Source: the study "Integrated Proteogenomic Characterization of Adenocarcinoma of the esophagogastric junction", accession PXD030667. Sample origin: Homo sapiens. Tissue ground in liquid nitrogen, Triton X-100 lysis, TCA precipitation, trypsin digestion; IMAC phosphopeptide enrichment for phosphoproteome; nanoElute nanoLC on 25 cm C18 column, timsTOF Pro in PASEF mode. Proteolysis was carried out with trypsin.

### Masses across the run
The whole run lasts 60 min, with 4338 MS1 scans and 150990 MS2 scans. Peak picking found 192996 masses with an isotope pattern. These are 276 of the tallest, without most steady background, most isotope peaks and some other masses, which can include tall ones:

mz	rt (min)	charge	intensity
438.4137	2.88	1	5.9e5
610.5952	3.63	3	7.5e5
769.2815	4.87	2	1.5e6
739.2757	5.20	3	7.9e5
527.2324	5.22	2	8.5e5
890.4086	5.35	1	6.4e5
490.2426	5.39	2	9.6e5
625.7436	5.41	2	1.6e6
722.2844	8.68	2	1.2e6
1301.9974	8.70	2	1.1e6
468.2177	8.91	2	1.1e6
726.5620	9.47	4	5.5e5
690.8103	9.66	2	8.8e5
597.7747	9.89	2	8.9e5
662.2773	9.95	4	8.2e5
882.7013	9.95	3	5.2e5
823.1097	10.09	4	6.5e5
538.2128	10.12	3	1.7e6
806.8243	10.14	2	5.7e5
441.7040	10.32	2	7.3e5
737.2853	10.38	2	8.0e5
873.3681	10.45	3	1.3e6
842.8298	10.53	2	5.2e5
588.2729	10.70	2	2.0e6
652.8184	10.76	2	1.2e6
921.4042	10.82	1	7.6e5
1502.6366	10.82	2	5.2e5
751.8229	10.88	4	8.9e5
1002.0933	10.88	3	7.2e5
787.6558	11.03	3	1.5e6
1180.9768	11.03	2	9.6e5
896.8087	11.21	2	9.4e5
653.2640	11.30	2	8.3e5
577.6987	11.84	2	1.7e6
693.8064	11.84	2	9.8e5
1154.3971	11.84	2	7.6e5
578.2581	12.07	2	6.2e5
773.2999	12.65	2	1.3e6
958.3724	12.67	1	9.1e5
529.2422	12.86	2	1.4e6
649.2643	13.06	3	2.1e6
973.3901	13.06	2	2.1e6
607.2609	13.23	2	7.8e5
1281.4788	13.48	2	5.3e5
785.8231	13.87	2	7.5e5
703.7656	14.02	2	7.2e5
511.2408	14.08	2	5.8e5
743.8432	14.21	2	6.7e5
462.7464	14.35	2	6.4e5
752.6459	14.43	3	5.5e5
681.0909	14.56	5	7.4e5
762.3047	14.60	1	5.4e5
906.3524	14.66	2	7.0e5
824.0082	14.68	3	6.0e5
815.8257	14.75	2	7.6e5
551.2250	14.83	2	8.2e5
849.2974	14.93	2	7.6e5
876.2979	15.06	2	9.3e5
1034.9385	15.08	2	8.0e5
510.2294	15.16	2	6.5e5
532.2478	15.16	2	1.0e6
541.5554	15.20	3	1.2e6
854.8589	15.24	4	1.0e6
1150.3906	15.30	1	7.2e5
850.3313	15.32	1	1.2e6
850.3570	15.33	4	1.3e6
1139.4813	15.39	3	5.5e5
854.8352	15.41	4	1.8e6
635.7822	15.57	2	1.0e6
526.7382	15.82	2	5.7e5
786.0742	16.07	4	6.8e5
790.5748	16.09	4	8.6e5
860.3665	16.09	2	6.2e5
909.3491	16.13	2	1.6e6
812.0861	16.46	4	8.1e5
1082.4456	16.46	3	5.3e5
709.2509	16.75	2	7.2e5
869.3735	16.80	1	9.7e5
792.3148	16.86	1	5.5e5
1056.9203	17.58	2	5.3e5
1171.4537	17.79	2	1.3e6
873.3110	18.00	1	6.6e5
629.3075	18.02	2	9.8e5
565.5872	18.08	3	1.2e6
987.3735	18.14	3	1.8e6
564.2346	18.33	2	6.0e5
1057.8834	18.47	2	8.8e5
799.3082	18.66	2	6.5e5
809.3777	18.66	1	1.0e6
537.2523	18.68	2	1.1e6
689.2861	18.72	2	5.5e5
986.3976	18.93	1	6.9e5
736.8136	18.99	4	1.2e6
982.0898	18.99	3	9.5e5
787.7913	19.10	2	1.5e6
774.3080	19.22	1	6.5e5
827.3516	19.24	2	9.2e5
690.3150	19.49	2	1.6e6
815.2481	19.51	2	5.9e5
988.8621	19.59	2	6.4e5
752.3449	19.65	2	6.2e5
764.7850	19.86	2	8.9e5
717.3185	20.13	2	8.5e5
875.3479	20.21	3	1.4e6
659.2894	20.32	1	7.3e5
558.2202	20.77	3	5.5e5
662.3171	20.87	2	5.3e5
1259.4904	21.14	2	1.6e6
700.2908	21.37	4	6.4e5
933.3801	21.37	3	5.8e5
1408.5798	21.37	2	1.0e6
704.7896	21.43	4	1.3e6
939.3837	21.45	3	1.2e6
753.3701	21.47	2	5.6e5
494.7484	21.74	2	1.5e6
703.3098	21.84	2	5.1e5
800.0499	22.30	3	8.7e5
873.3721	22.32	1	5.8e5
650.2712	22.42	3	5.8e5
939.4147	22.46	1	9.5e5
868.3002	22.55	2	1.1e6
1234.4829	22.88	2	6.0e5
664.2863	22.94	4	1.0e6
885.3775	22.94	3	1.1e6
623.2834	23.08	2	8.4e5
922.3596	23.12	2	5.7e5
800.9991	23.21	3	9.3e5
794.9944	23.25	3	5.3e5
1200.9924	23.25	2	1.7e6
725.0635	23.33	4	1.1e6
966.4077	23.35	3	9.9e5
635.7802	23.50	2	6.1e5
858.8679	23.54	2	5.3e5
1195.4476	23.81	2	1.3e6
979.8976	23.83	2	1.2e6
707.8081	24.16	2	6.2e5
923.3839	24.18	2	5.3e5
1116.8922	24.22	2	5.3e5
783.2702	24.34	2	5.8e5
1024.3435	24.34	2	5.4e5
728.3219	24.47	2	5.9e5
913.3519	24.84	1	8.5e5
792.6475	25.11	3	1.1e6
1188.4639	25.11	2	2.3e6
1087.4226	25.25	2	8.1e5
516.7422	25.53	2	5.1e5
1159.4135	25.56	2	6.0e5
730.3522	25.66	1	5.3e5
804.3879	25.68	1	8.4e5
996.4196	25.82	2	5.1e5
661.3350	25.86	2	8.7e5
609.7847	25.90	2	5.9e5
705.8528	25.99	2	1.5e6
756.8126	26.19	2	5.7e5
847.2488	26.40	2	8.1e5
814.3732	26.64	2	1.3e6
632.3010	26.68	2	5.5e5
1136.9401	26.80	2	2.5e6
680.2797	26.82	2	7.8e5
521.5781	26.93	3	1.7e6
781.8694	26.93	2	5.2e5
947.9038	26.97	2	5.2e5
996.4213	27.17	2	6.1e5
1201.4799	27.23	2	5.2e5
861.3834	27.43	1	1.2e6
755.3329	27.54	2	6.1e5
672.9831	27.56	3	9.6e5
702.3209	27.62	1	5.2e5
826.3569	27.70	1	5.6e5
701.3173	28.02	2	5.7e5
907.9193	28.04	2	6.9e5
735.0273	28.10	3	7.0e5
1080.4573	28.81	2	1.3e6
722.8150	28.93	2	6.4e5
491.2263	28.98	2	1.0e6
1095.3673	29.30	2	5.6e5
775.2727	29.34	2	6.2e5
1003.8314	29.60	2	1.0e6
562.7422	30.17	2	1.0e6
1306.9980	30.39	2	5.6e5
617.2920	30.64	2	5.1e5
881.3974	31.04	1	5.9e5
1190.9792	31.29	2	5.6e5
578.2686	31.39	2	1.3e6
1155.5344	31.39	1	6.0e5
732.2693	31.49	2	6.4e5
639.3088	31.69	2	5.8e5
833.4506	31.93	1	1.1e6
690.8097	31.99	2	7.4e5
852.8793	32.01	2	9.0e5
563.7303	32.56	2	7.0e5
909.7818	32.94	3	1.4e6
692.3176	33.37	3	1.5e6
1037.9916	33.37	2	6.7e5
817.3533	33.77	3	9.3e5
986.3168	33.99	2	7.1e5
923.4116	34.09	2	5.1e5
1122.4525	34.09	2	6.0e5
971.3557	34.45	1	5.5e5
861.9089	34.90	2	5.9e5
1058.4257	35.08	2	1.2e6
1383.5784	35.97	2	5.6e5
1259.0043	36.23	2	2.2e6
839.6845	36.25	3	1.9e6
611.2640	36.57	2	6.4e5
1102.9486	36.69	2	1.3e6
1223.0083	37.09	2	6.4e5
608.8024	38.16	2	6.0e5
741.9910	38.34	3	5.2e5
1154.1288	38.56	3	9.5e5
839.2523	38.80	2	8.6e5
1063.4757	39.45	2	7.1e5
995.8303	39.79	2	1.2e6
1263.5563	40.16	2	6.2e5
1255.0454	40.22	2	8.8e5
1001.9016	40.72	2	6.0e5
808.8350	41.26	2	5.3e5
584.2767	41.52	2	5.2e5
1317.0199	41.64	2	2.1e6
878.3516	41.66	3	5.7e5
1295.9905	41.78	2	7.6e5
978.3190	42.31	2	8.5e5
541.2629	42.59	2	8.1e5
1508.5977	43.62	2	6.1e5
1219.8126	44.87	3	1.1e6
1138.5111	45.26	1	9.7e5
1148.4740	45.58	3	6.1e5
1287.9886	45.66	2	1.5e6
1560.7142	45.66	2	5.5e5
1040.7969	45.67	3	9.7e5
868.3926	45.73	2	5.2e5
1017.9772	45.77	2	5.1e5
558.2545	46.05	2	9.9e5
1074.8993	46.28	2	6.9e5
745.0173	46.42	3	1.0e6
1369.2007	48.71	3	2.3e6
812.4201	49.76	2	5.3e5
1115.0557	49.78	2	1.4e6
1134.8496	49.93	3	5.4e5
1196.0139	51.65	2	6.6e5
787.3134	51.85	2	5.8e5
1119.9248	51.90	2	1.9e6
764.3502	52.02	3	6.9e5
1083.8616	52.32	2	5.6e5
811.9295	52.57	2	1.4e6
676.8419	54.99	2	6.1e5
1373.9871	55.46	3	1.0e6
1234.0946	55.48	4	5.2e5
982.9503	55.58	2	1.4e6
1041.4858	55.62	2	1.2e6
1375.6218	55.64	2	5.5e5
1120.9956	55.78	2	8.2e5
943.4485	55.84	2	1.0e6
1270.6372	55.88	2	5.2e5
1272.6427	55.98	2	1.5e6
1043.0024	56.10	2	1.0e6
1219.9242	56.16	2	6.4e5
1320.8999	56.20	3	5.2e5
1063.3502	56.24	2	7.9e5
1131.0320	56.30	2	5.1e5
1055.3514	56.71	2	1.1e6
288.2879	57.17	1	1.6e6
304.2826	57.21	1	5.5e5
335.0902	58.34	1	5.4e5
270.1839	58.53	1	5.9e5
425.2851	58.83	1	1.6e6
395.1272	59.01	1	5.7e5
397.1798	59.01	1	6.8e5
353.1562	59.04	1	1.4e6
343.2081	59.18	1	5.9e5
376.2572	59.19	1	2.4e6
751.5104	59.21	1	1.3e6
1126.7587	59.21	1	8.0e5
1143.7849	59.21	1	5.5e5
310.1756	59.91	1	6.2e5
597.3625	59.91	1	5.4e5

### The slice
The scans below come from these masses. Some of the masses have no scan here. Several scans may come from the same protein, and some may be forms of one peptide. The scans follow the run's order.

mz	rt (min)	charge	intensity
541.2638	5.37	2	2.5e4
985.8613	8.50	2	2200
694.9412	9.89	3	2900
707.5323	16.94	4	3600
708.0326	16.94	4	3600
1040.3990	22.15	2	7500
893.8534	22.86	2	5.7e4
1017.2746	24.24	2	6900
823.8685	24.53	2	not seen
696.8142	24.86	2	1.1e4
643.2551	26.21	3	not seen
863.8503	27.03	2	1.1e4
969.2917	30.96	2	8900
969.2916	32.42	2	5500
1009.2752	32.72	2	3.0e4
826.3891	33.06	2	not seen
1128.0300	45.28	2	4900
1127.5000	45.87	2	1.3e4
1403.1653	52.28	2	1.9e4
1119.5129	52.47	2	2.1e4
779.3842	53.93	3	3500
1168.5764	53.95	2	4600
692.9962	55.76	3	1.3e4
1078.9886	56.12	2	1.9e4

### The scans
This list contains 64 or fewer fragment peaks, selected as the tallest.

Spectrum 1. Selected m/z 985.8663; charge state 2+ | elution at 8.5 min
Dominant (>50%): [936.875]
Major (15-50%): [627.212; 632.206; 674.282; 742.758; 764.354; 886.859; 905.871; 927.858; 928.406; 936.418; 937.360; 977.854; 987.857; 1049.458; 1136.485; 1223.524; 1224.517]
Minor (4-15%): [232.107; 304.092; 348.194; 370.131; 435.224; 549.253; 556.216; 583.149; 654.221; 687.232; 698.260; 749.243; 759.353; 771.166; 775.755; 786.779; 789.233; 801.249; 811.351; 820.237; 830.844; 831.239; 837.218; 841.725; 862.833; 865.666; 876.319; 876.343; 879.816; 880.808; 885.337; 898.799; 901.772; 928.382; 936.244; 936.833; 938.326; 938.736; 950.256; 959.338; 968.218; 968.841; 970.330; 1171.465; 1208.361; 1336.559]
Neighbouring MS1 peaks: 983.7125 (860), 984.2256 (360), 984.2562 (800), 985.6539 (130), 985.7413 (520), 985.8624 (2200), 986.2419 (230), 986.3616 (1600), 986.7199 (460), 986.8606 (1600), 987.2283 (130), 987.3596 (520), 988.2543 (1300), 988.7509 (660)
Interpretation: M(ox)SGGS(ph)TMSSGGGNTNNSNSK
Match probability: 0.30
Other contenders: M(ox)S(ph)GGSTMSSGGGNTNNSNSK (0.25); MS(ph)GGSTM(ox)SSGGGNTNNSNSK (0.20); M(ox)SGGST(ph)MSSGGGNTNNSNSK (0.10)
Protein: LIM domain-binding protein 1 (LDB1, Q86U70)
Identified fragments under the best match: y3 (348.19), y4 (435.22), y5 (549.25), y7 (764.35), p-H3PO4 2+ (936.88), b11-H3PO4 (938.33), y11 (1049.46), y12 (1136.49), y13 (1223.52), y14-H2O (1336.56)

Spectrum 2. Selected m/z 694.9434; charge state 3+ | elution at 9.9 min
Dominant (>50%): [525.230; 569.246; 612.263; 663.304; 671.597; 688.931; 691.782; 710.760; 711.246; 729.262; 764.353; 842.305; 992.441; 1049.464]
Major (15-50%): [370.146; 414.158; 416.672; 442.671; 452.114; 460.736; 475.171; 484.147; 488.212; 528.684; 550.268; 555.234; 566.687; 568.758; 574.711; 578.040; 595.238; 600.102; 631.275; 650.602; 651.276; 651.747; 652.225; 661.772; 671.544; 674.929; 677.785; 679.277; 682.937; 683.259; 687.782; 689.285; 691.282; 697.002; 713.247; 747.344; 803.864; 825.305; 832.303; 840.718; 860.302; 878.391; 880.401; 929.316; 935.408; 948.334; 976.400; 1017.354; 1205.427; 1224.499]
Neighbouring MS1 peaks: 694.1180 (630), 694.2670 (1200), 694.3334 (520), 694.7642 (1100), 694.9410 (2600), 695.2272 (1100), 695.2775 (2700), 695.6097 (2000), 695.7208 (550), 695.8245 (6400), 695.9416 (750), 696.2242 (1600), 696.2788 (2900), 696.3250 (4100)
Interpretation: KMS(ph)GGSTMSSGGGNTNNSNSK
Match probability: 0.75
Other contenders: KMSGGS(ph)TMSSGGGNTNNSNSK (0.15)
Protein: LIM domain-binding protein 1 (LDB1, Q86U70)
Identified fragments under the best match: y10-NH3 2+ (488.21), y11 2+ (525.23), y12 2+ (568.76), b12 2+ (574.71), y13 2+ (612.26), b7-H3PO4 (631.28), b15-H3PO4 2+ (661.77), y6 (663.30), y14 2+ (677.79), p-H2O 3+ (688.93), b15 2+ (710.76), b7-H2O (711.25), b7 (729.26), y7 (764.35), a8 (832.30), b8-H2O (842.31), b8 (860.30), y8 (878.39), b9-H2O (929.32), y9 (935.41), y10 (992.44), b10-NH3 (1017.35), y11 (1049.46), b13 (1205.43)

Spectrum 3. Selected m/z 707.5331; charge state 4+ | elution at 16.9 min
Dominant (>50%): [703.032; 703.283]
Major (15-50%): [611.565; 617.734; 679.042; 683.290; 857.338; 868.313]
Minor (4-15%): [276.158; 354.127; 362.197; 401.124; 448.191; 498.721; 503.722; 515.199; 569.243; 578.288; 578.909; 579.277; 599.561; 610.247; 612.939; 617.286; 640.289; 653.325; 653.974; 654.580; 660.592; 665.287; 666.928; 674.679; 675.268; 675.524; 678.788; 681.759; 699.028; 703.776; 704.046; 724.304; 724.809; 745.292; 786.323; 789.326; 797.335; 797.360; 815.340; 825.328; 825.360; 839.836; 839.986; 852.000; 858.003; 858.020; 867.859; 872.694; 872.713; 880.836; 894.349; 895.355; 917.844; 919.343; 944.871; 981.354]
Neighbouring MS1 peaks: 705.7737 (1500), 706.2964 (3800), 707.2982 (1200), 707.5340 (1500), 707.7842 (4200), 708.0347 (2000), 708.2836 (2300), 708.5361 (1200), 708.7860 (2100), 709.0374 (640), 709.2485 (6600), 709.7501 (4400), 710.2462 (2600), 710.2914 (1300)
Interpretation: EKDENLHEPPSSDDMKSDDES(ph)SQK
Match probability: 0.40
Other contenders: EKDENLHEPPSSDDMKS(ph)DDESSQK (0.20); EKDENLHEPPSSDDMKSDDESS(ph)QK (0.20)
Protein: Transcription factor 12 (TCF12, Q99081), if the peptide is right
Identified fragments under the best match: y3 (362.20), y16 3+ (611.57), y10 2+ (617.73), y17 3+ (654.58), y23 4+ (675.27), y23 4+ M+1 (675.52), p-H2O 4+ (703.03), p-NH3 4+ (703.28), b14 2+ (797.34), y22 3+ (857.34), y16-H3PO4 2+ (867.86), y15 2+ (868.31), b23 3+ (894.35), y17 2+ (981.35)

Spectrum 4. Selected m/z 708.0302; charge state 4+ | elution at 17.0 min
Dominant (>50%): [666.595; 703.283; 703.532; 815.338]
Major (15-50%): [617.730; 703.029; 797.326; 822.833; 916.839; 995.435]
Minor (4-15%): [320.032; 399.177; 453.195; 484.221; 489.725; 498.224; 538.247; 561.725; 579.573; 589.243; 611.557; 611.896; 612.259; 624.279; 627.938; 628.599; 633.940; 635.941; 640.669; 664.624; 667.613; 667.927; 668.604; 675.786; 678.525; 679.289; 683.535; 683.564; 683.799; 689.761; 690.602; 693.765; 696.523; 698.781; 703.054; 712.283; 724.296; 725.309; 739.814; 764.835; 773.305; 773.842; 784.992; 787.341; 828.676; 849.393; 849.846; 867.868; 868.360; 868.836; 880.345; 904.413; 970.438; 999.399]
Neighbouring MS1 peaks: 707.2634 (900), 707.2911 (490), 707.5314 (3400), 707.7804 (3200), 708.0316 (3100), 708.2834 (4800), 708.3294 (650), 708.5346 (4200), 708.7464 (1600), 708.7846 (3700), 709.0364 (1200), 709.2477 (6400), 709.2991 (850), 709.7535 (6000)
Interpretation: unidentified

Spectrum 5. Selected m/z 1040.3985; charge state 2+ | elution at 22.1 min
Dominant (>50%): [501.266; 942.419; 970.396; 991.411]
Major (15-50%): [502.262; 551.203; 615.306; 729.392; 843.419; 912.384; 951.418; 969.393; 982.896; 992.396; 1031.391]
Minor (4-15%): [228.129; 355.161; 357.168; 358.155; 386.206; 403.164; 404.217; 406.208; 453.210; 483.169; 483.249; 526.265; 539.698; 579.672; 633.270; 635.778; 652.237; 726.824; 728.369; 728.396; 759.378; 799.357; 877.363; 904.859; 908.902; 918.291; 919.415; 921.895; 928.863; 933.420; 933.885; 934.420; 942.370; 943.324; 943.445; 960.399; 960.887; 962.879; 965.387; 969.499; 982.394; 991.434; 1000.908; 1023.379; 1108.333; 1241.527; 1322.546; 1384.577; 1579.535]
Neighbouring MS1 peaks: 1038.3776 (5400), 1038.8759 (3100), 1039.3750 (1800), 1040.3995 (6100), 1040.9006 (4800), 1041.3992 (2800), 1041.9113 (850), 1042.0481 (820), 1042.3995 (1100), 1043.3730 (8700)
Interpretation: GRTS(ph)S(ph)TNEDEDLNPEQK
Match probability: 0.50
Other contenders: GRT(ph)SS(ph)TNEDEDLNPEQK (0.20); GRT(ph)S(ph)STNEDEDLNPEQK (0.10); GRTSS(ph)T(ph)NEDEDLNPEQK (0.05)
Protein: Transcription factor 12 (TCF12, Q99081)
Identified fragments under the best match: internal PEQ (355.16), y3-H2O (386.21), y3 (404.22), y4-H2O (483.25), y4 (501.27), b5-H3PO4 (551.20), y5 (615.31), b6-H3PO4 (652.24), y6 (728.40), y7 (843.42), p-H3PO4 2+ (991.41), p-H2O 2+ (1031.39), b9 (1108.33), b13 (1579.54)

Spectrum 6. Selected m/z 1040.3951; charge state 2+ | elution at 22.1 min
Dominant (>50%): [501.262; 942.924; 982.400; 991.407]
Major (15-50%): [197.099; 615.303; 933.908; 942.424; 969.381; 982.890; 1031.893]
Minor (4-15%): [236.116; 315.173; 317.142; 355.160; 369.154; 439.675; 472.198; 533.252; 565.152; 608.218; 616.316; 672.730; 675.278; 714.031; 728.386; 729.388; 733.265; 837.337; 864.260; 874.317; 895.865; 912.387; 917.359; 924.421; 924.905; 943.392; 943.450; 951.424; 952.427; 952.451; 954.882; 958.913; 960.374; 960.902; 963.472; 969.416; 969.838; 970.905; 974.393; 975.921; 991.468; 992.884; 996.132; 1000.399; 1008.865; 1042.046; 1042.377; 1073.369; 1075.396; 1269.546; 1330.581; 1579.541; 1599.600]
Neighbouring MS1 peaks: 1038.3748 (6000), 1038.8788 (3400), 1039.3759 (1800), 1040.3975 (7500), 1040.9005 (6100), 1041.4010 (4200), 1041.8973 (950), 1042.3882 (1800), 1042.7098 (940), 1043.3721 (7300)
Interpretation: GRTS(ph)S(ph)TNEDEDLNPEQK
Match probability: 0.55
Other contenders: GRTS(ph)ST(ph)NEDEDLNPEQK (0.15); GRTSS(ph)T(ph)NEDEDLNPEQK (0.15)
Protein: Transcription factor 12 (TCF12, Q99081)
Identified fragments under the best match: b2-NH3 (197.10), b3 (315.17), internal PEQ (355.16), internal EDLN (472.20), y4 (501.26), y5 (615.30), y6 (728.39), b7 (864.26), y14-H2O 2+ (874.32), p-H3PO4 2+ (991.41), p-NH3 2+ (1031.89), y11 (1330.58), b13 (1579.54)

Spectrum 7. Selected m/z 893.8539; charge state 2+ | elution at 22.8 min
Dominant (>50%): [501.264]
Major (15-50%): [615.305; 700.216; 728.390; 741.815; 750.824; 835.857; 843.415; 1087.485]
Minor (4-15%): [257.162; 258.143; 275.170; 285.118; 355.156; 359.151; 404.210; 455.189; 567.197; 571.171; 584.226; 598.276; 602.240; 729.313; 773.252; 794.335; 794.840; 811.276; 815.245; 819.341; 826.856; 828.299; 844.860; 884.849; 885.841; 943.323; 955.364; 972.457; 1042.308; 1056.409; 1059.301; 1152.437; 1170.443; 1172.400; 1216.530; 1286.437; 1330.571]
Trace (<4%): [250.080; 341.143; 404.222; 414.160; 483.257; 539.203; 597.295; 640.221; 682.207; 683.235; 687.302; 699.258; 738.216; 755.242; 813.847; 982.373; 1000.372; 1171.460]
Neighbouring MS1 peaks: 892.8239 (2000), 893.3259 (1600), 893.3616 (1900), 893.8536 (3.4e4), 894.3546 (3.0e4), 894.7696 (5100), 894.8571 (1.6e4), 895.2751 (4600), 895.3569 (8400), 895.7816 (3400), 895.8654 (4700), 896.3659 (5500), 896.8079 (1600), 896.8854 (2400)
Interpretation: TSS(ph)TNEDEDLNPEQK
Match probability: 0.60
Other contenders: TSST(ph)NEDEDLNPEQK (0.25); TS(ph)STNEDEDLNPEQK (0.10)
Protein: Transcription factor 12 (TCF12, Q99081)
Identified fragments under the best match: y2-NH3 (258.14), y2 (275.17), internal NPE (341.14), b4-H3PO4 (359.15), y3 (404.21), y4-H2O (483.26), y4 (501.26), b5 (571.17), y5-H2O (597.30), y5-NH3 (598.28), b6-H3PO4 (602.24), y5 (615.31), b6-H2O (682.21), b6 (700.22), y6 (728.39), y13-H3PO4 2+ (750.82), y14-H3PO4 2+ (794.34), y14-H3PO4 2+ M+1 (794.84), b7 (815.25), y7 (843.42), p-H3PO4 2+ (844.86), p-H2O 2+ (884.85), y8 (972.46), b9 (1059.30), y9 (1087.49), b10 (1172.40), y10 (1216.53), b11 (1286.44), y11 (1330.57)

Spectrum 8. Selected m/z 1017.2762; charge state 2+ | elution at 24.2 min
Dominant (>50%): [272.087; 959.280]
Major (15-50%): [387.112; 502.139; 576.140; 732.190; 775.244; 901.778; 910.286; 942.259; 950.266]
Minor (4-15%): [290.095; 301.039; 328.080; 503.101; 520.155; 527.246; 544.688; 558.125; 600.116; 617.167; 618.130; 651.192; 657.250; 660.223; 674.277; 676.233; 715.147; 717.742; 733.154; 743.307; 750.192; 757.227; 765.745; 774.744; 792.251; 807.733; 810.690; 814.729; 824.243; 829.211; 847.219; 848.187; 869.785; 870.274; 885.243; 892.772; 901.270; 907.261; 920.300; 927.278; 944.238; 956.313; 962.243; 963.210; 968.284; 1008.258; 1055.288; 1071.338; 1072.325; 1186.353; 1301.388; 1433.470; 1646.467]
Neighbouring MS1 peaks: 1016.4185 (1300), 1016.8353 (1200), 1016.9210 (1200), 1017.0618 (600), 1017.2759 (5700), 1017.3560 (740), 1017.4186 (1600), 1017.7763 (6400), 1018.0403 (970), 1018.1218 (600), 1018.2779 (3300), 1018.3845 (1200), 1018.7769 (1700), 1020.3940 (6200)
Interpretation: SPLNDM(ox)S(ph)DDDDDDDSS(ph)D
Match probability: 0.75
Other contenders: SPLNDM(ox)S(ph)DDDDDDDS(ph)SD (0.20)
Protein: Pleckstrin homology domain-containing family F member 2 (PLEKHF2, Q9H8W4)
Identified fragments under the best match: y3-H3PO4 (290.10), y2 (301.04), y4 (503.10), y5-H3PO4 (520.16), b5 (527.25), y5-H2O (600.12), y5 (618.13), b6-NH3 (657.25), b6 (674.28), y6-H2O (715.15), y6 (733.15), b7-H3PO4 (743.31), b7-NH3 (824.24), y7 (848.19), b8 (956.31), y8 (963.21), p-H3PO4 2+ (968.28), p-H2O 2+ (1008.26), b9 (1071.34), b10 (1186.35), b11 (1301.39), b13-H3PO4 (1433.47), b14 (1646.47)

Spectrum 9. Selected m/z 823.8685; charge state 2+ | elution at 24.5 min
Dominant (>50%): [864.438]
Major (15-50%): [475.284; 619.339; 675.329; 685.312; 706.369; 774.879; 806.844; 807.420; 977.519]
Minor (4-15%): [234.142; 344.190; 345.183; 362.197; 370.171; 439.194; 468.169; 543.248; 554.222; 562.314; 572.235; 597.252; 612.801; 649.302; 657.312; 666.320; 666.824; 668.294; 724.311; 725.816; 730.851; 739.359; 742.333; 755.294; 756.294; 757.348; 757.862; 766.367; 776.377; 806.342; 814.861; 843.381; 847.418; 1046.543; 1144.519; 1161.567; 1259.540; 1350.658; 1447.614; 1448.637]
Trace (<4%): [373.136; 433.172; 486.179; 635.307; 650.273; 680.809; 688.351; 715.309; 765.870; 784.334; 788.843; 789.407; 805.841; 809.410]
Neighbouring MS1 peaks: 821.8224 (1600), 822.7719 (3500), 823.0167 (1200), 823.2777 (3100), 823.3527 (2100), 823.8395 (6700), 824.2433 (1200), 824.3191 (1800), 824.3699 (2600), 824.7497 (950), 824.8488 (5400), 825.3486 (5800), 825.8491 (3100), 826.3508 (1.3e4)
Interpretation: AQSTDS(ph)LGTSGSLQSK
Match probability: 0.99
Other contenders: none close
Protein: Rab GTPase-binding effector protein 1 (RABEP1, Q15276)
Identified fragments: y2 (234.14), y3-H2O (344.19), y3 (362.20), b4-H2O (370.17), y4 (475.28), b5-NH3 (486.18), y5 (562.31), b6-H3PO4 (572.24), y6 (619.34), y14-H3PO4 2+ (675.33), y13 2+ (680.81), b7-H3PO4 (685.31), y7-H2O (688.35), y7 (706.37), y14-H2O 2+ (715.31), y14 2+ (724.31), y15-H3PO4 2+ (739.36), b8-H3PO4 (742.33), p-H3PO4 2+ (774.88), y8-H2O (789.41), y8 (807.42), p-H2O 2+ (814.86), b9-H3PO4 (843.38), y9-NH3 (847.42), y9 (864.44), y10 (977.52), y11-H3PO4 (1046.54), y11 (1144.52), y12-H3PO4 (1161.57), y12 (1259.54), y14 (1447.61)

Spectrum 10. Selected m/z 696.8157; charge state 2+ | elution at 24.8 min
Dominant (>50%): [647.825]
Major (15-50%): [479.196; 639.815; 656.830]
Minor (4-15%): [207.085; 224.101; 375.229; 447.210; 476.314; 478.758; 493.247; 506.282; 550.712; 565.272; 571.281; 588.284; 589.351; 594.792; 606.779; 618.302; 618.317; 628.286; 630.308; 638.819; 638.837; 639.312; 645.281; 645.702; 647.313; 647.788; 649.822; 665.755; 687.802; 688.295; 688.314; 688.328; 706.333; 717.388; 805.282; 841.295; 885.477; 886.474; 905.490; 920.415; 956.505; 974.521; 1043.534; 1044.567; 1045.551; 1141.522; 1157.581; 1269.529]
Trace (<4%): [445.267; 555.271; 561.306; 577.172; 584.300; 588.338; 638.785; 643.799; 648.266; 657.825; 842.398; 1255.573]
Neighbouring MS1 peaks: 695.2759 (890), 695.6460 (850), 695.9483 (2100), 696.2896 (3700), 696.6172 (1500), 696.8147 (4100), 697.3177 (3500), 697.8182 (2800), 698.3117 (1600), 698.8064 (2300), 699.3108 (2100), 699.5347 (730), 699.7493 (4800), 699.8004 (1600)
Interpretation: HNSAS(ph)VENVSLR
Match probability: 0.75
Other contenders: HNS(ph)ASVENVSLR (0.25)
Protein: Insulin receptor substrate 2 (IRS2, Q9Y4H2)
Identified fragments under the best match: y3 (375.23), y9-H3PO4 2+ (478.76), b5-H3PO4 (479.20), b5 (577.17), y5 (588.34), y11 2+ (628.29), p-H3PO4 2+ (647.83), p-H2O 2+ (687.80), p-NH3 2+ (688.30), y6 (717.39), b7 (805.28), y8-H3PO4 (885.48), y8-H3PO4 M+1 (886.47), b9-H3PO4 (920.42), y9-H3PO4 (956.51), y10-H3PO4 (1043.53), y10 (1141.52), y11-H3PO4 (1157.58), y11 (1255.57)

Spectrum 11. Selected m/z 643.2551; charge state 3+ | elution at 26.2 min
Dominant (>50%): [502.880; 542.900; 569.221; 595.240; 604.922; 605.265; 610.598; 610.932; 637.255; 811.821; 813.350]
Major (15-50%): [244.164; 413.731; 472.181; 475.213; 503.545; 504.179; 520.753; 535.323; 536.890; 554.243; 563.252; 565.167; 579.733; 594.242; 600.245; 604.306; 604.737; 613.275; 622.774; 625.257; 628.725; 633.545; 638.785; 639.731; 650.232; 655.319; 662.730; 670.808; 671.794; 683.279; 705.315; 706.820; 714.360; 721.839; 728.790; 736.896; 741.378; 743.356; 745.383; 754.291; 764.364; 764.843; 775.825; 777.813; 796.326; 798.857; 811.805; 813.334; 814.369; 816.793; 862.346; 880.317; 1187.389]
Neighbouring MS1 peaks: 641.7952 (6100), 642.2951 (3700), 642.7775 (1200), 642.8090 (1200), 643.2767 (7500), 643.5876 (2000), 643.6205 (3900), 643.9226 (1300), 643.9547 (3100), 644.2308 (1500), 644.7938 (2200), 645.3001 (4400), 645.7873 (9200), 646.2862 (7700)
Interpretation: GFTDSPHYS(ph)DHLNDSR
Match probability: 0.55
Other contenders: GFTDS(ph)PHYSDHLNDSR (0.30)
Protein: Transcription factor 12 (TCF12, Q99081)
Identified fragments under the best match: y5 (604.31), b6 (605.27), p-H3PO4 3+ (610.60), p-H3PO4 3+ M+1 (610.93), y10-H3PO4 2+ (613.28), p-H2O 3+ (637.26), b11 2+ (662.73), y12-H3PO4 2+ (705.32), y6 (741.38), y12 2+ (754.29), y13 2+ (811.82), y14-H3PO4 2+ (813.35), y14 2+ (862.35), b10 (1187.39)

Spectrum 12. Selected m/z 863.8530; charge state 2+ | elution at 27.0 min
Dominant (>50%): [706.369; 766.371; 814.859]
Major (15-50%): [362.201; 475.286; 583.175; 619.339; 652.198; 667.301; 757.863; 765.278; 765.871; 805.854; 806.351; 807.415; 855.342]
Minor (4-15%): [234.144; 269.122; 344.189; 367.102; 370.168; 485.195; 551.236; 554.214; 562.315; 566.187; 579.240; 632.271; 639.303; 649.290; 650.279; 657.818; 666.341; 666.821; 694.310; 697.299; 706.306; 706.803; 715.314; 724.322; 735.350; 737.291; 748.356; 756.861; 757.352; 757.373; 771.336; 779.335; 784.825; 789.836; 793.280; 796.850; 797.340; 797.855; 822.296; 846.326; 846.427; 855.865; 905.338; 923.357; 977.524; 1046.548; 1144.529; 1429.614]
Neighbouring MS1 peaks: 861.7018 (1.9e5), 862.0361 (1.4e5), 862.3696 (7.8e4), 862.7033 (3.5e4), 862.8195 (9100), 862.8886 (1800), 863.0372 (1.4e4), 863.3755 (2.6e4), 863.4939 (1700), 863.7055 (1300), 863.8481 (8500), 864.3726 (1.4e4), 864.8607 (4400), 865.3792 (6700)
Against scan 9, the neutral mass is about 79.97 Da heavier. Recurring here: that scan's y3, y4, y5, y6, y7, y8, y10 and y11.
Interpretation: AQS(ph)TDS(ph)LGTSGSLQSK
Match probability: 0.95
Other contenders: none close
Protein: Rab GTPase-binding effector protein 1 (RABEP1, Q15276)
Identified fragments: y2 (234.14), b3-H3PO4 (269.12), y3-H2O (344.19), y3 (362.20), b3 (367.10), b4-H3PO4 (370.17), y4 (475.29), b5-H3PO4 (485.20), y5 (562.32), b5 (583.18), y6 (619.34), b6-H3PO4 (652.20), y7 (706.37), y14-H3PO4 2+ (715.31), b7-H3PO4 (765.28), y15-H3PO4 2+ (779.34), y8 (807.42), p-H3PO4 2+ (814.86), b8-H3PO4 (822.30), y9-H2O (846.43), p-NH3 2+ (855.34), b9-H3PO4 (923.36), y10 (977.52), y11-H3PO4 (1046.55), y11 (1144.53), y14-H3PO4 (1429.61)

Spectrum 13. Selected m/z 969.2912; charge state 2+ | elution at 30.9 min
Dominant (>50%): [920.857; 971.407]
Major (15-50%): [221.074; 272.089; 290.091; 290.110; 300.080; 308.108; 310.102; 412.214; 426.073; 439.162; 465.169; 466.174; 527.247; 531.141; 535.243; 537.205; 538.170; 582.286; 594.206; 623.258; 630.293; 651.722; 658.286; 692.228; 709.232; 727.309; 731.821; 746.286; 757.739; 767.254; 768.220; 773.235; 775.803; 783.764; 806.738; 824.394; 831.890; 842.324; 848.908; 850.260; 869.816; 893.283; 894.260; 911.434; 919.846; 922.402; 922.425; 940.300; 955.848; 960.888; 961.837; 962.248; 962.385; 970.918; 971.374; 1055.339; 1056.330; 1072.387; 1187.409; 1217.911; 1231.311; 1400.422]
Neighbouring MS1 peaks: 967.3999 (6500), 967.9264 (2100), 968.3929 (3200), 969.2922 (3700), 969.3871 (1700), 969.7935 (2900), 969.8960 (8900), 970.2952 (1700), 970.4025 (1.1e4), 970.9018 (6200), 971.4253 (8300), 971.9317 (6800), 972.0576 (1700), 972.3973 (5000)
Interpretation: SPLNDMS(ph)DDDDDDDSSD
Match probability: 0.99
Other contenders: none close
Protein: Pleckstrin homology domain-containing family F member 2 (PLEKHF2, Q9H8W4)
Identified fragments: y2 (221.07), y3 (308.11), b4 (412.21), b5 (527.25), y5 (538.17), a6 (630.29), b6 (658.29), b7-H3PO4 (727.31), y7 (768.22), b8-H3PO4 (842.32), b8 (940.30), b9 (1055.34), b10-H3PO4 (1072.39), b11-H3PO4 (1187.41), b12 (1400.42)

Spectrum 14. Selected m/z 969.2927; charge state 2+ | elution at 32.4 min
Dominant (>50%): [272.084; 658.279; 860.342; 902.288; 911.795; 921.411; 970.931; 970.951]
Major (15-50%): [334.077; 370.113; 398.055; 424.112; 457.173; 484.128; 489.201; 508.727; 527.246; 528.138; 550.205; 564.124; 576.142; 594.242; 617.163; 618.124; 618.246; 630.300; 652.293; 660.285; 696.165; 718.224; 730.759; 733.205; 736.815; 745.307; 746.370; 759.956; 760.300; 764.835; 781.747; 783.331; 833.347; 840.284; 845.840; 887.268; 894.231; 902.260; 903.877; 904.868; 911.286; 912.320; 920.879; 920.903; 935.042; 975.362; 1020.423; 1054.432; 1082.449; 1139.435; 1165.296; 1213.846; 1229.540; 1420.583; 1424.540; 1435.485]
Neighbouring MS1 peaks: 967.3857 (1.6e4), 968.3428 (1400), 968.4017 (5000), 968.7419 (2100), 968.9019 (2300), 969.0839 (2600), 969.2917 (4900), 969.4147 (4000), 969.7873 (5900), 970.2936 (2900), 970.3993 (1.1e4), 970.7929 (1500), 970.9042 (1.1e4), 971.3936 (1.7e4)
Interpretation: SPLNDMSDDDDDDDS(ph)SD
Match probability: 0.60
Other contenders: SPLNDMSDDDDDDDSS(ph)D (0.30)
Protein: Pleckstrin homology domain-containing family F member 2 (PLEKHF2, Q9H8W4)
Identified fragments under the best match: b5 (527.25), y5 (618.12), b6 (658.28), b7 (745.31), b8 (860.34), b9 (975.36), b13 (1435.49)

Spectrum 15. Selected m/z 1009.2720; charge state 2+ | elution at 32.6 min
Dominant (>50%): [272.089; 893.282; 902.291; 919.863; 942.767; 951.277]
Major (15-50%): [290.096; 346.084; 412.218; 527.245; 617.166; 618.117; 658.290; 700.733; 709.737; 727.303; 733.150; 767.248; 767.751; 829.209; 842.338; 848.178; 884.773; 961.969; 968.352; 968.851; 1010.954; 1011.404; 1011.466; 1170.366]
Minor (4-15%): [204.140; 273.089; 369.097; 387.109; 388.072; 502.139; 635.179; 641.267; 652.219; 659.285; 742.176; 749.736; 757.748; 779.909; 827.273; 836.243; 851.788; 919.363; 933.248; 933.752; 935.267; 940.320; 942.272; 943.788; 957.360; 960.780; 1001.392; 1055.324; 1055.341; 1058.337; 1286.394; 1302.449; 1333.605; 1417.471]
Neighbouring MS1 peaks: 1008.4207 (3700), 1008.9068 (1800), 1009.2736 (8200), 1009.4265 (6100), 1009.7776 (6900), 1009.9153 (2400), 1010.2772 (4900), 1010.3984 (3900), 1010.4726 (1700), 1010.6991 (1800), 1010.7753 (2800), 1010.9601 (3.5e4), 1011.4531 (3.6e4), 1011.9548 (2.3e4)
Compared with scan 13, this peptide measures about 79.96 Da heavier. Shared peaks include scan 13's b4, b5, b6, b8 and b9. Shifted by that mass: scan 13's y3 to 388.07, y5 to 618.12, y7 to 848.18.
Interpretation: SPLNDMS(ph)DDDDDDDSS(ph)D
Match probability: 0.55
Other contenders: SPLNDMS(ph)DDDDDDDS(ph)SD (0.40)
Protein: Pleckstrin homology domain-containing family F member 2 (PLEKHF2, Q9H8W4)
Identified fragments under the best match: y3-H3PO4 (290.10), y3 (388.07), b4 (412.22), b5 (527.25), y5 (618.12), y6-H3PO4 (635.18), b6-NH3 (641.27), b6 (658.29), b7-H3PO4 (727.30), y6 (733.15), b8-H3PO4 (842.34), y7 (848.18), b8 (940.32), b9-H3PO4 (957.36), b9 (1055.34), b10 (1170.37), b12-H3PO4 (1302.45), b13-H3PO4 (1417.47)

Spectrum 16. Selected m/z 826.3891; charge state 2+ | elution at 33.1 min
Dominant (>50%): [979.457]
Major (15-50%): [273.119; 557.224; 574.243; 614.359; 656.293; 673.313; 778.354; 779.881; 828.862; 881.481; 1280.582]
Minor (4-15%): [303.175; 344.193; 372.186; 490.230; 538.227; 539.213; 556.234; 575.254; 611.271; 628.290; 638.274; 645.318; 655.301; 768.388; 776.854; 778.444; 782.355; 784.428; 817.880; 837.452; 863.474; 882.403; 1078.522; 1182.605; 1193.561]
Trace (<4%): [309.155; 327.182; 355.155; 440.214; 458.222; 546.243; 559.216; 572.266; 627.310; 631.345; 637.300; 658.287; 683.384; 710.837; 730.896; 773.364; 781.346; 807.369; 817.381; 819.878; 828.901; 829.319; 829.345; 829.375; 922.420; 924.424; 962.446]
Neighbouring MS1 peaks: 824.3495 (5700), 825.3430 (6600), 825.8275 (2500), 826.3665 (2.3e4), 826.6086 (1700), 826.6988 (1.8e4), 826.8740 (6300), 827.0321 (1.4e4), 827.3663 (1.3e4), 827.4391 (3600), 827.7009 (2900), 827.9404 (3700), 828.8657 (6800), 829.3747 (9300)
Interpretation: TNGVSDVPT(ph)SPTLQR
Match probability: 0.90
Other contenders: none close
Identified fragments: b3 (273.12), y2 (303.18), a4 (344.19), b4-NH3 (355.16), b4 (372.19), y8 2+ (490.23), b6-H2O (556.23), b6-NH3 (557.22), b6 (574.24), y5 (614.36), a7 (645.32), b7-H2O (655.30), b7-NH3 (656.29), b7 (673.31), y6-H2O (683.38), y7-H3PO4 (784.43), p-H2O 2+ (817.38), p-NH3 2+ (817.88), y8-H3PO4 (881.48), y7 (882.40), y8 (979.46), y9 (1078.52), y11-H3PO4 (1182.61), y10 (1193.56), y11 (1280.58)

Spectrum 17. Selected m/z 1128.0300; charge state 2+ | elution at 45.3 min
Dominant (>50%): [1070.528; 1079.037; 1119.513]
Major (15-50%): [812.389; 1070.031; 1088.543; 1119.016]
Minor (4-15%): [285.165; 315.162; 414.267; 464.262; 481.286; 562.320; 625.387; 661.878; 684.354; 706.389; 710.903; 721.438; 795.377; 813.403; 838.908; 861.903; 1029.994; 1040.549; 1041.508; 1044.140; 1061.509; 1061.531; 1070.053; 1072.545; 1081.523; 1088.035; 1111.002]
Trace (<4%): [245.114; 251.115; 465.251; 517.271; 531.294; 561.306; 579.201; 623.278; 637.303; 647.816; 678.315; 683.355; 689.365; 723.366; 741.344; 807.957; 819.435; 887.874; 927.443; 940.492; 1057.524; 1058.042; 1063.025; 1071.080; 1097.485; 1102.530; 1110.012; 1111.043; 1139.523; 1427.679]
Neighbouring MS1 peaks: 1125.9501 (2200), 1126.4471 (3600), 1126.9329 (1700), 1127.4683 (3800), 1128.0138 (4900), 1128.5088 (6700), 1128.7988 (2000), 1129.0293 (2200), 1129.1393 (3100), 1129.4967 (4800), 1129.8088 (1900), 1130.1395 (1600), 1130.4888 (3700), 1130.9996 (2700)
Interpretation: QRPVPQPSSAS(ph)LDEYTLMR
Match probability: 0.35
Other contenders: QRPVPQPSS(ph)ASLDEYTLMR (0.30); QRPVPQPS(ph)SASLDEYTLMR (0.25)
Protein: Insulin receptor substrate 2 (IRS2, Q9Y4H2)
Identified fragments under the best match: b2 (285.17), b4-NH3 (464.26), b4 (481.29), b5-NH3 (561.31), y5 (683.36), b6-NH3 (689.37), b6 (706.39), y6-NH3 (795.38), y6 (812.39), y15-H3PO4 2+ (838.91), y15 2+ (887.87), p-H3PO4 2+ (1079.04), p-H2O 2+ (1119.02), p-NH3 2+ (1119.51)

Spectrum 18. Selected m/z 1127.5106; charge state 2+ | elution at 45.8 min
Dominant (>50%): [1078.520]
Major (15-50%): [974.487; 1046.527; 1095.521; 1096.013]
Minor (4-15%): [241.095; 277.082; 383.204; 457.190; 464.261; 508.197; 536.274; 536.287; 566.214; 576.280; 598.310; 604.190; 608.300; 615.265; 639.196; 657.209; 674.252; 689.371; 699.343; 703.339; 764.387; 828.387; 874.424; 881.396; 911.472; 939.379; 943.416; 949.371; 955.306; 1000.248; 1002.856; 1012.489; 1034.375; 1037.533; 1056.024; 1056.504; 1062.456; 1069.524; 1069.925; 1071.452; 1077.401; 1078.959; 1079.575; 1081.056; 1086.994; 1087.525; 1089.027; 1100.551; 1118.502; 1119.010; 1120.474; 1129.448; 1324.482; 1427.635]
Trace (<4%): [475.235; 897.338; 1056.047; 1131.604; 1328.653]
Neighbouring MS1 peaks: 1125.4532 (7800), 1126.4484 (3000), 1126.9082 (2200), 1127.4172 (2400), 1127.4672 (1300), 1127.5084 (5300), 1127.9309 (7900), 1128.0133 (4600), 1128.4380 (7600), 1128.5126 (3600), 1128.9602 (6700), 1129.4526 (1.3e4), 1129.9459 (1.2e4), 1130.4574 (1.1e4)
Interpretation: (pyro)-QRPVPQPSSAS(ph)LDEYTLM(ox)R
Match probability: 0.45
Other contenders: (pyro)-QRPVPQPSS(ph)ASLDEYTLM(ox)R (0.20); (pyro)-QRPVPQPS(ph)SASLDEYTLM(ox)R (0.20)
Protein: Insulin receptor substrate 2 (IRS2, Q9Y4H2)
Identified fragments under the best match: b4 (464.26), y4 (536.29), b6 (689.37), y5 (699.34), y6-CH4SO (764.39), y6 (828.39), y7 (943.42), y8 (1056.50), p-H3PO4 2+ (1078.52), b11-H3PO4 (1100.55), p-H2O 2+ (1118.50), p-NH3 2+ (1119.01), b13-H3PO4 (1328.65)

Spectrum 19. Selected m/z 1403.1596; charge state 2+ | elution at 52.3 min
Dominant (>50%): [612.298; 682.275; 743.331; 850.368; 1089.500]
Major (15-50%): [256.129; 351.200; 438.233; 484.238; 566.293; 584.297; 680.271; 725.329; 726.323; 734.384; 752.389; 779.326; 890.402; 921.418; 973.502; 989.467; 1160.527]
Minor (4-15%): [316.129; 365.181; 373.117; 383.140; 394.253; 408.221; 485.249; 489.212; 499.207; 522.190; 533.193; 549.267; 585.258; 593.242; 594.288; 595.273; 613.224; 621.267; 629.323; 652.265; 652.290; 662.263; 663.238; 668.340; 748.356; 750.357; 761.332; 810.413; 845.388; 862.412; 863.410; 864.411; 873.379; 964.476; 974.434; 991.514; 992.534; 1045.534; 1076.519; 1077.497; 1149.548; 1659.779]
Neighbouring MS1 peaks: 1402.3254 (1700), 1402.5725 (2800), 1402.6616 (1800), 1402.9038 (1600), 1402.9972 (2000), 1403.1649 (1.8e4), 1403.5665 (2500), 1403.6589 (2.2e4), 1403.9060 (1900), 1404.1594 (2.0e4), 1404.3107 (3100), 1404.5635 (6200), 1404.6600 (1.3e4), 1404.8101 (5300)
Interpretation: no confident match

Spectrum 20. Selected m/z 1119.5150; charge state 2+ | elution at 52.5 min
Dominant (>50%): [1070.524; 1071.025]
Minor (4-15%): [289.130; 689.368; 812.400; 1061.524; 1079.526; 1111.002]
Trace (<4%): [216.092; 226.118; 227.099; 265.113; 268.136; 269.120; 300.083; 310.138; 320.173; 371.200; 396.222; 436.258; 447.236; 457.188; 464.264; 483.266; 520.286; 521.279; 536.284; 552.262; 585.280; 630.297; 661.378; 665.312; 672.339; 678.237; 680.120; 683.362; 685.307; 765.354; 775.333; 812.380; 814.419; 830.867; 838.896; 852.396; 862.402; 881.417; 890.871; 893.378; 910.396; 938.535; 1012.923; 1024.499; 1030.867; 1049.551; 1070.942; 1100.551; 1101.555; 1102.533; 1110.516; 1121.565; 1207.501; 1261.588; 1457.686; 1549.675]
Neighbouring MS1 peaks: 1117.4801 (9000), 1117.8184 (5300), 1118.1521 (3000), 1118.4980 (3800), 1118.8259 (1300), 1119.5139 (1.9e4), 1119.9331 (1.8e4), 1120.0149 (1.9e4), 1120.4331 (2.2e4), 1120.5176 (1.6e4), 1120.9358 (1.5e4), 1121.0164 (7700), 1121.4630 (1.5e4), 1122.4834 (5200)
Interpretation: (pyro)-QRPVPQPSSAS(ph)LDEYTLMR
Match probability: 0.55
Other contenders: (pyro)-QRPVPQPSS(ph)ASLDEYTLMR (0.20); (pyro)-QRPVPQPS(ph)SASLDEYTLMR (0.20)
Protein: Insulin receptor substrate 2 (IRS2, Q9Y4H2)
Identified fragments under the best match: b2 (268.14), y2-NH3 (289.13), b4-NH3 (447.24), b4 (464.26), y4 (520.29), a6 (661.38), b6-NH3 (672.34), y5 (683.36), b6 (689.37), y13 2+ (775.33), y6 (812.40), y15-H3PO4 2+ (838.90), b16 2+ (910.40), p-H3PO4 2+ (1070.52), p-H3PO4 2+ M+1 (1071.03), b11-H3PO4 (1100.55), b11-H3PO4 M+1 (1101.56), p-H2O 2+ (1110.52), p-NH3 2+ (1111.00), y9 (1207.50), b14-H3PO4 (1457.69), y13 (1549.68)

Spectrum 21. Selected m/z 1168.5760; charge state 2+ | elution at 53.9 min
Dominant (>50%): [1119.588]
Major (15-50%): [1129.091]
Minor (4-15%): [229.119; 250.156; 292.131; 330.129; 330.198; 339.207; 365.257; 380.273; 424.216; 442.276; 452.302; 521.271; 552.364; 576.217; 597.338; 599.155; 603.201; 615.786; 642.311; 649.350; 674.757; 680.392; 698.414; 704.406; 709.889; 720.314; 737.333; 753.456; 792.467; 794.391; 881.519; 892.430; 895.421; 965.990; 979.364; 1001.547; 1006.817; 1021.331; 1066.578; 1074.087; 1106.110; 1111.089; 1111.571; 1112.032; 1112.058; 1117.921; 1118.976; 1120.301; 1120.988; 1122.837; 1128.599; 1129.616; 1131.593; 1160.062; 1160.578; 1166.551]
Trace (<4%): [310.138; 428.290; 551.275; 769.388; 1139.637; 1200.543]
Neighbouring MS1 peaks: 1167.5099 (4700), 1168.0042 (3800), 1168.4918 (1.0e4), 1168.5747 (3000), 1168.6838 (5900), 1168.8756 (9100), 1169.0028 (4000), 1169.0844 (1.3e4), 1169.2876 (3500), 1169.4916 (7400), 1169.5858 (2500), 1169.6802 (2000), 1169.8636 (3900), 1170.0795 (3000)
Interpretation: RIS(ph)IVENC(cam)FGAAGQPLTIPGR
Match probability: 0.90
Other contenders: none close
Protein: Pleckstrin homology domain-containing family F member 2 (PLEKHF2, Q9H8W4)
Identified fragments: b3-H3PO4 (339.21), y4 (442.28), b4-H3PO4 (452.30), b5 (649.35), y7 (753.46), y8 (881.52), b7 (892.43), p-H3PO4 2+ (1119.59), p-NH3 2+ (1160.06)

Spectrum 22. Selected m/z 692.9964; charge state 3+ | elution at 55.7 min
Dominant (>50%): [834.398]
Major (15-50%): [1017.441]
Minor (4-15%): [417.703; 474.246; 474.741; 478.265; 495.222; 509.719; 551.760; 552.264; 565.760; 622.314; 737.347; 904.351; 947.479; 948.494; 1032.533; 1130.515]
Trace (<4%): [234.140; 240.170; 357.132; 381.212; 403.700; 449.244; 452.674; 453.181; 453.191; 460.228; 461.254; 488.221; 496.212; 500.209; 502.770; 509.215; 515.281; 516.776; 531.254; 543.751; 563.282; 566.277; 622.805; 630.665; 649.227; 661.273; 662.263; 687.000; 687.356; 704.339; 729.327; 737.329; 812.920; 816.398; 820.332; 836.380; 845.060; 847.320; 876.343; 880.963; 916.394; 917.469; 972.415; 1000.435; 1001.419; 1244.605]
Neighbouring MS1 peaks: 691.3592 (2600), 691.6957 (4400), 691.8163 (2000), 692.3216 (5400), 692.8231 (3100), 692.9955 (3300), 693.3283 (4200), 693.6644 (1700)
Interpretation: GSVHS(ph)LDAGLLLPSGDPFSK
Match probability: 0.50
Other contenders: GS(ph)VHSLDAGLLLPSGDPFSK (0.40)
Protein: Rab GTPase-binding effector protein 1 (RABEP1, Q15276)
Identified fragments under the best match: y3 (381.21), b9-H3PO4 2+ (403.70), y8 2+ (417.70), b9 2+ (452.67), b10-H3PO4 2+ (460.23), y9 2+ (474.25), y4 (478.27), b10-H2O 2+ (500.21), b10 2+ (509.22), b11-H3PO4 2+ (516.78), b11 2+ (565.76), b12 2+ (622.31), b6 (661.27), p-H2O 3+ (687.00), y7 (737.35), y8-H2O (816.40), y8 (834.40), b8 (847.32), b9 (904.35), y9 (947.48), b10 (1017.44), b11-H3PO4 (1032.53), b11 (1130.52)

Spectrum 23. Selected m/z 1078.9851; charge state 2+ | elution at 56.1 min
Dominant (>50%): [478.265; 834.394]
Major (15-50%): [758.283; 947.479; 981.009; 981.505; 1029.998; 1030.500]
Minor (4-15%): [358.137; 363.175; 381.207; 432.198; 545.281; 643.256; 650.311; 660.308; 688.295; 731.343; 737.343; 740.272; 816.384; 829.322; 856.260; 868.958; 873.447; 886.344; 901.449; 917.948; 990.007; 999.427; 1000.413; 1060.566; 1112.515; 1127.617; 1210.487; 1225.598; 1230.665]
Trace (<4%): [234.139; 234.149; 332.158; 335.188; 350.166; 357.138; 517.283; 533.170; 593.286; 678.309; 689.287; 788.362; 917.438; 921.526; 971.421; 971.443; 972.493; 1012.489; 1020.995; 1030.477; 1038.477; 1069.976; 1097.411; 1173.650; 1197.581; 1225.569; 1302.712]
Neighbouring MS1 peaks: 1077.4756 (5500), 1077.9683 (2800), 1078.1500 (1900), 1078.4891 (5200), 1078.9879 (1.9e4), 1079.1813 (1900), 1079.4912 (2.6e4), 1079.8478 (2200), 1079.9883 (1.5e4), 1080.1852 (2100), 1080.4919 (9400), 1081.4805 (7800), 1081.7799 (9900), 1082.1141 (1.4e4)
Interpretation: GS(ph)VHS(ph)LDAGLLLPSGDPFSK
Match probability: 0.99
Other contenders: none close
Protein: Rab GTPase-binding effector protein 1 (RABEP1, Q15276)
Identified fragments: internal PFS (332.16), internal PSGD (357.14), b4-H3PO4 (363.18), y3 (381.21), y4 (478.27), internal HS(ph)LD (533.17), y5 (593.29), b6-H3PO4 (643.26), y6 (650.31), y7 (737.34), b7-H3PO4 (758.28), y8-H2O (816.38), b8-H3PO4 (829.32), y8 (834.39), b7 (856.26), b9-H3PO4 (886.34), y17 2+ (917.44), y9 (947.48), b10-H3PO4 (999.43), p-H3PO4 2+ (1030.00), p-H3PO4 2+ M+1 (1030.50), y10 (1060.57), p-H2O 2+ (1069.98), b10 (1097.41), b11-H3PO4 (1112.52), y11 (1173.65), b11 (1210.49), b12-H3PO4 (1225.60), y12 (1230.67)

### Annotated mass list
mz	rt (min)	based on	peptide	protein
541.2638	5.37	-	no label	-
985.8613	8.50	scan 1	M(ox)SGGS(ph)TMSSGGGNTNNSNSK (site uncertain)	LDB1
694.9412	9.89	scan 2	KMS(ph)GGSTMSSGGGNTNNSNSK (site uncertain)	LDB1
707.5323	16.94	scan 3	EKDENLHEPPSSDDMKSDDES(ph)SQK (only a guess)	TCF12, if the peptide is right
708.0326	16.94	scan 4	no label	-
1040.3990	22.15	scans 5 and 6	GRTS(ph)S(ph)TNEDEDLNPEQK (site uncertain)	TCF12
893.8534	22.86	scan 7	TSS(ph)TNEDEDLNPEQK (site uncertain)	TCF12
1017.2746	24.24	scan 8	SPLNDM(ox)S(ph)DDDDDDDSS(ph)D (site uncertain)	PLEKHF2
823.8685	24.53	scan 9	AQSTDS(ph)LGTSGSLQSK	RABEP1
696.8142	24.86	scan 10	HNSAS(ph)VENVSLR (site uncertain)	IRS2
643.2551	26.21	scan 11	GFTDSPHYS(ph)DHLNDSR (site uncertain)	TCF12
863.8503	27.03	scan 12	AQS(ph)TDS(ph)LGTSGSLQSK	RABEP1
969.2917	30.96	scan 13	SPLNDMS(ph)DDDDDDDSSD	PLEKHF2
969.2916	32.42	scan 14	SPLNDMSDDDDDDDS(ph)SD (site uncertain)	PLEKHF2
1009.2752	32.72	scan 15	SPLNDMS(ph)DDDDDDDSS(ph)D (site uncertain)	PLEKHF2
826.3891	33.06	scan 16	TNGVSDVPT(ph)SPTLQR	-
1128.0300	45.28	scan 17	QRPVPQPSSAS(ph)LDEYTLMR (site uncertain)	IRS2
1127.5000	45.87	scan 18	(pyro)-QRPVPQPSSAS(ph)LDEYTLM(ox)R (site uncertain)	IRS2
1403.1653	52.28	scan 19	no label	-
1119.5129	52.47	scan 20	(pyro)-QRPVPQPSSAS(ph)LDEYTLMR (site uncertain)	IRS2
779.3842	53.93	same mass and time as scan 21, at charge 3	RIS(ph)IVENC(cam)FGAAGQPLTIPGR	PLEKHF2
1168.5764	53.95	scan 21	RIS(ph)IVENC(cam)FGAAGQPLTIPGR	PLEKHF2
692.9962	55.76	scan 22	GSVHS(ph)LDAGLLLPSGDPFSK (site uncertain)	RABEP1
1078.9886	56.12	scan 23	GS(ph)VHS(ph)LDAGLLLPSGDPFSK	RABEP1

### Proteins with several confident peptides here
- Scans 1 and 2: 2 peptides of LIM domain-binding protein 1 (LDB1, Q86U70). These scans cover residues 300-320 of its 411 residues.
- Scans 5, 6, 7 and 11: 3 peptides of Transcription factor 12 (TCF12, Q99081). These scans cover residues 75-90 and 555-571 of its 682 residues. Scan 3 may belong here too.
- Scans 8, 13, 14, 15 and 21: 2 peptides of Pleckstrin homology domain-containing family F member 2 (PLEKHF2, Q9H8W4). These scans cover residues 14-34 and 233-249 of its 249 residues.
- Scans 9, 12, 22 and 23: 2 peptides of Rab GTPase-binding effector protein 1 (RABEP1, Q15276). These scans cover residues 373-392 and 405-420 of its 862 residues.
- Scans 10, 17, 18 and 20: 2 peptides of Insulin receptor substrate 2 (IRS2, Q9Y4H2). These scans cover residues 584-602 and 1172-1183 of its 1338 residues.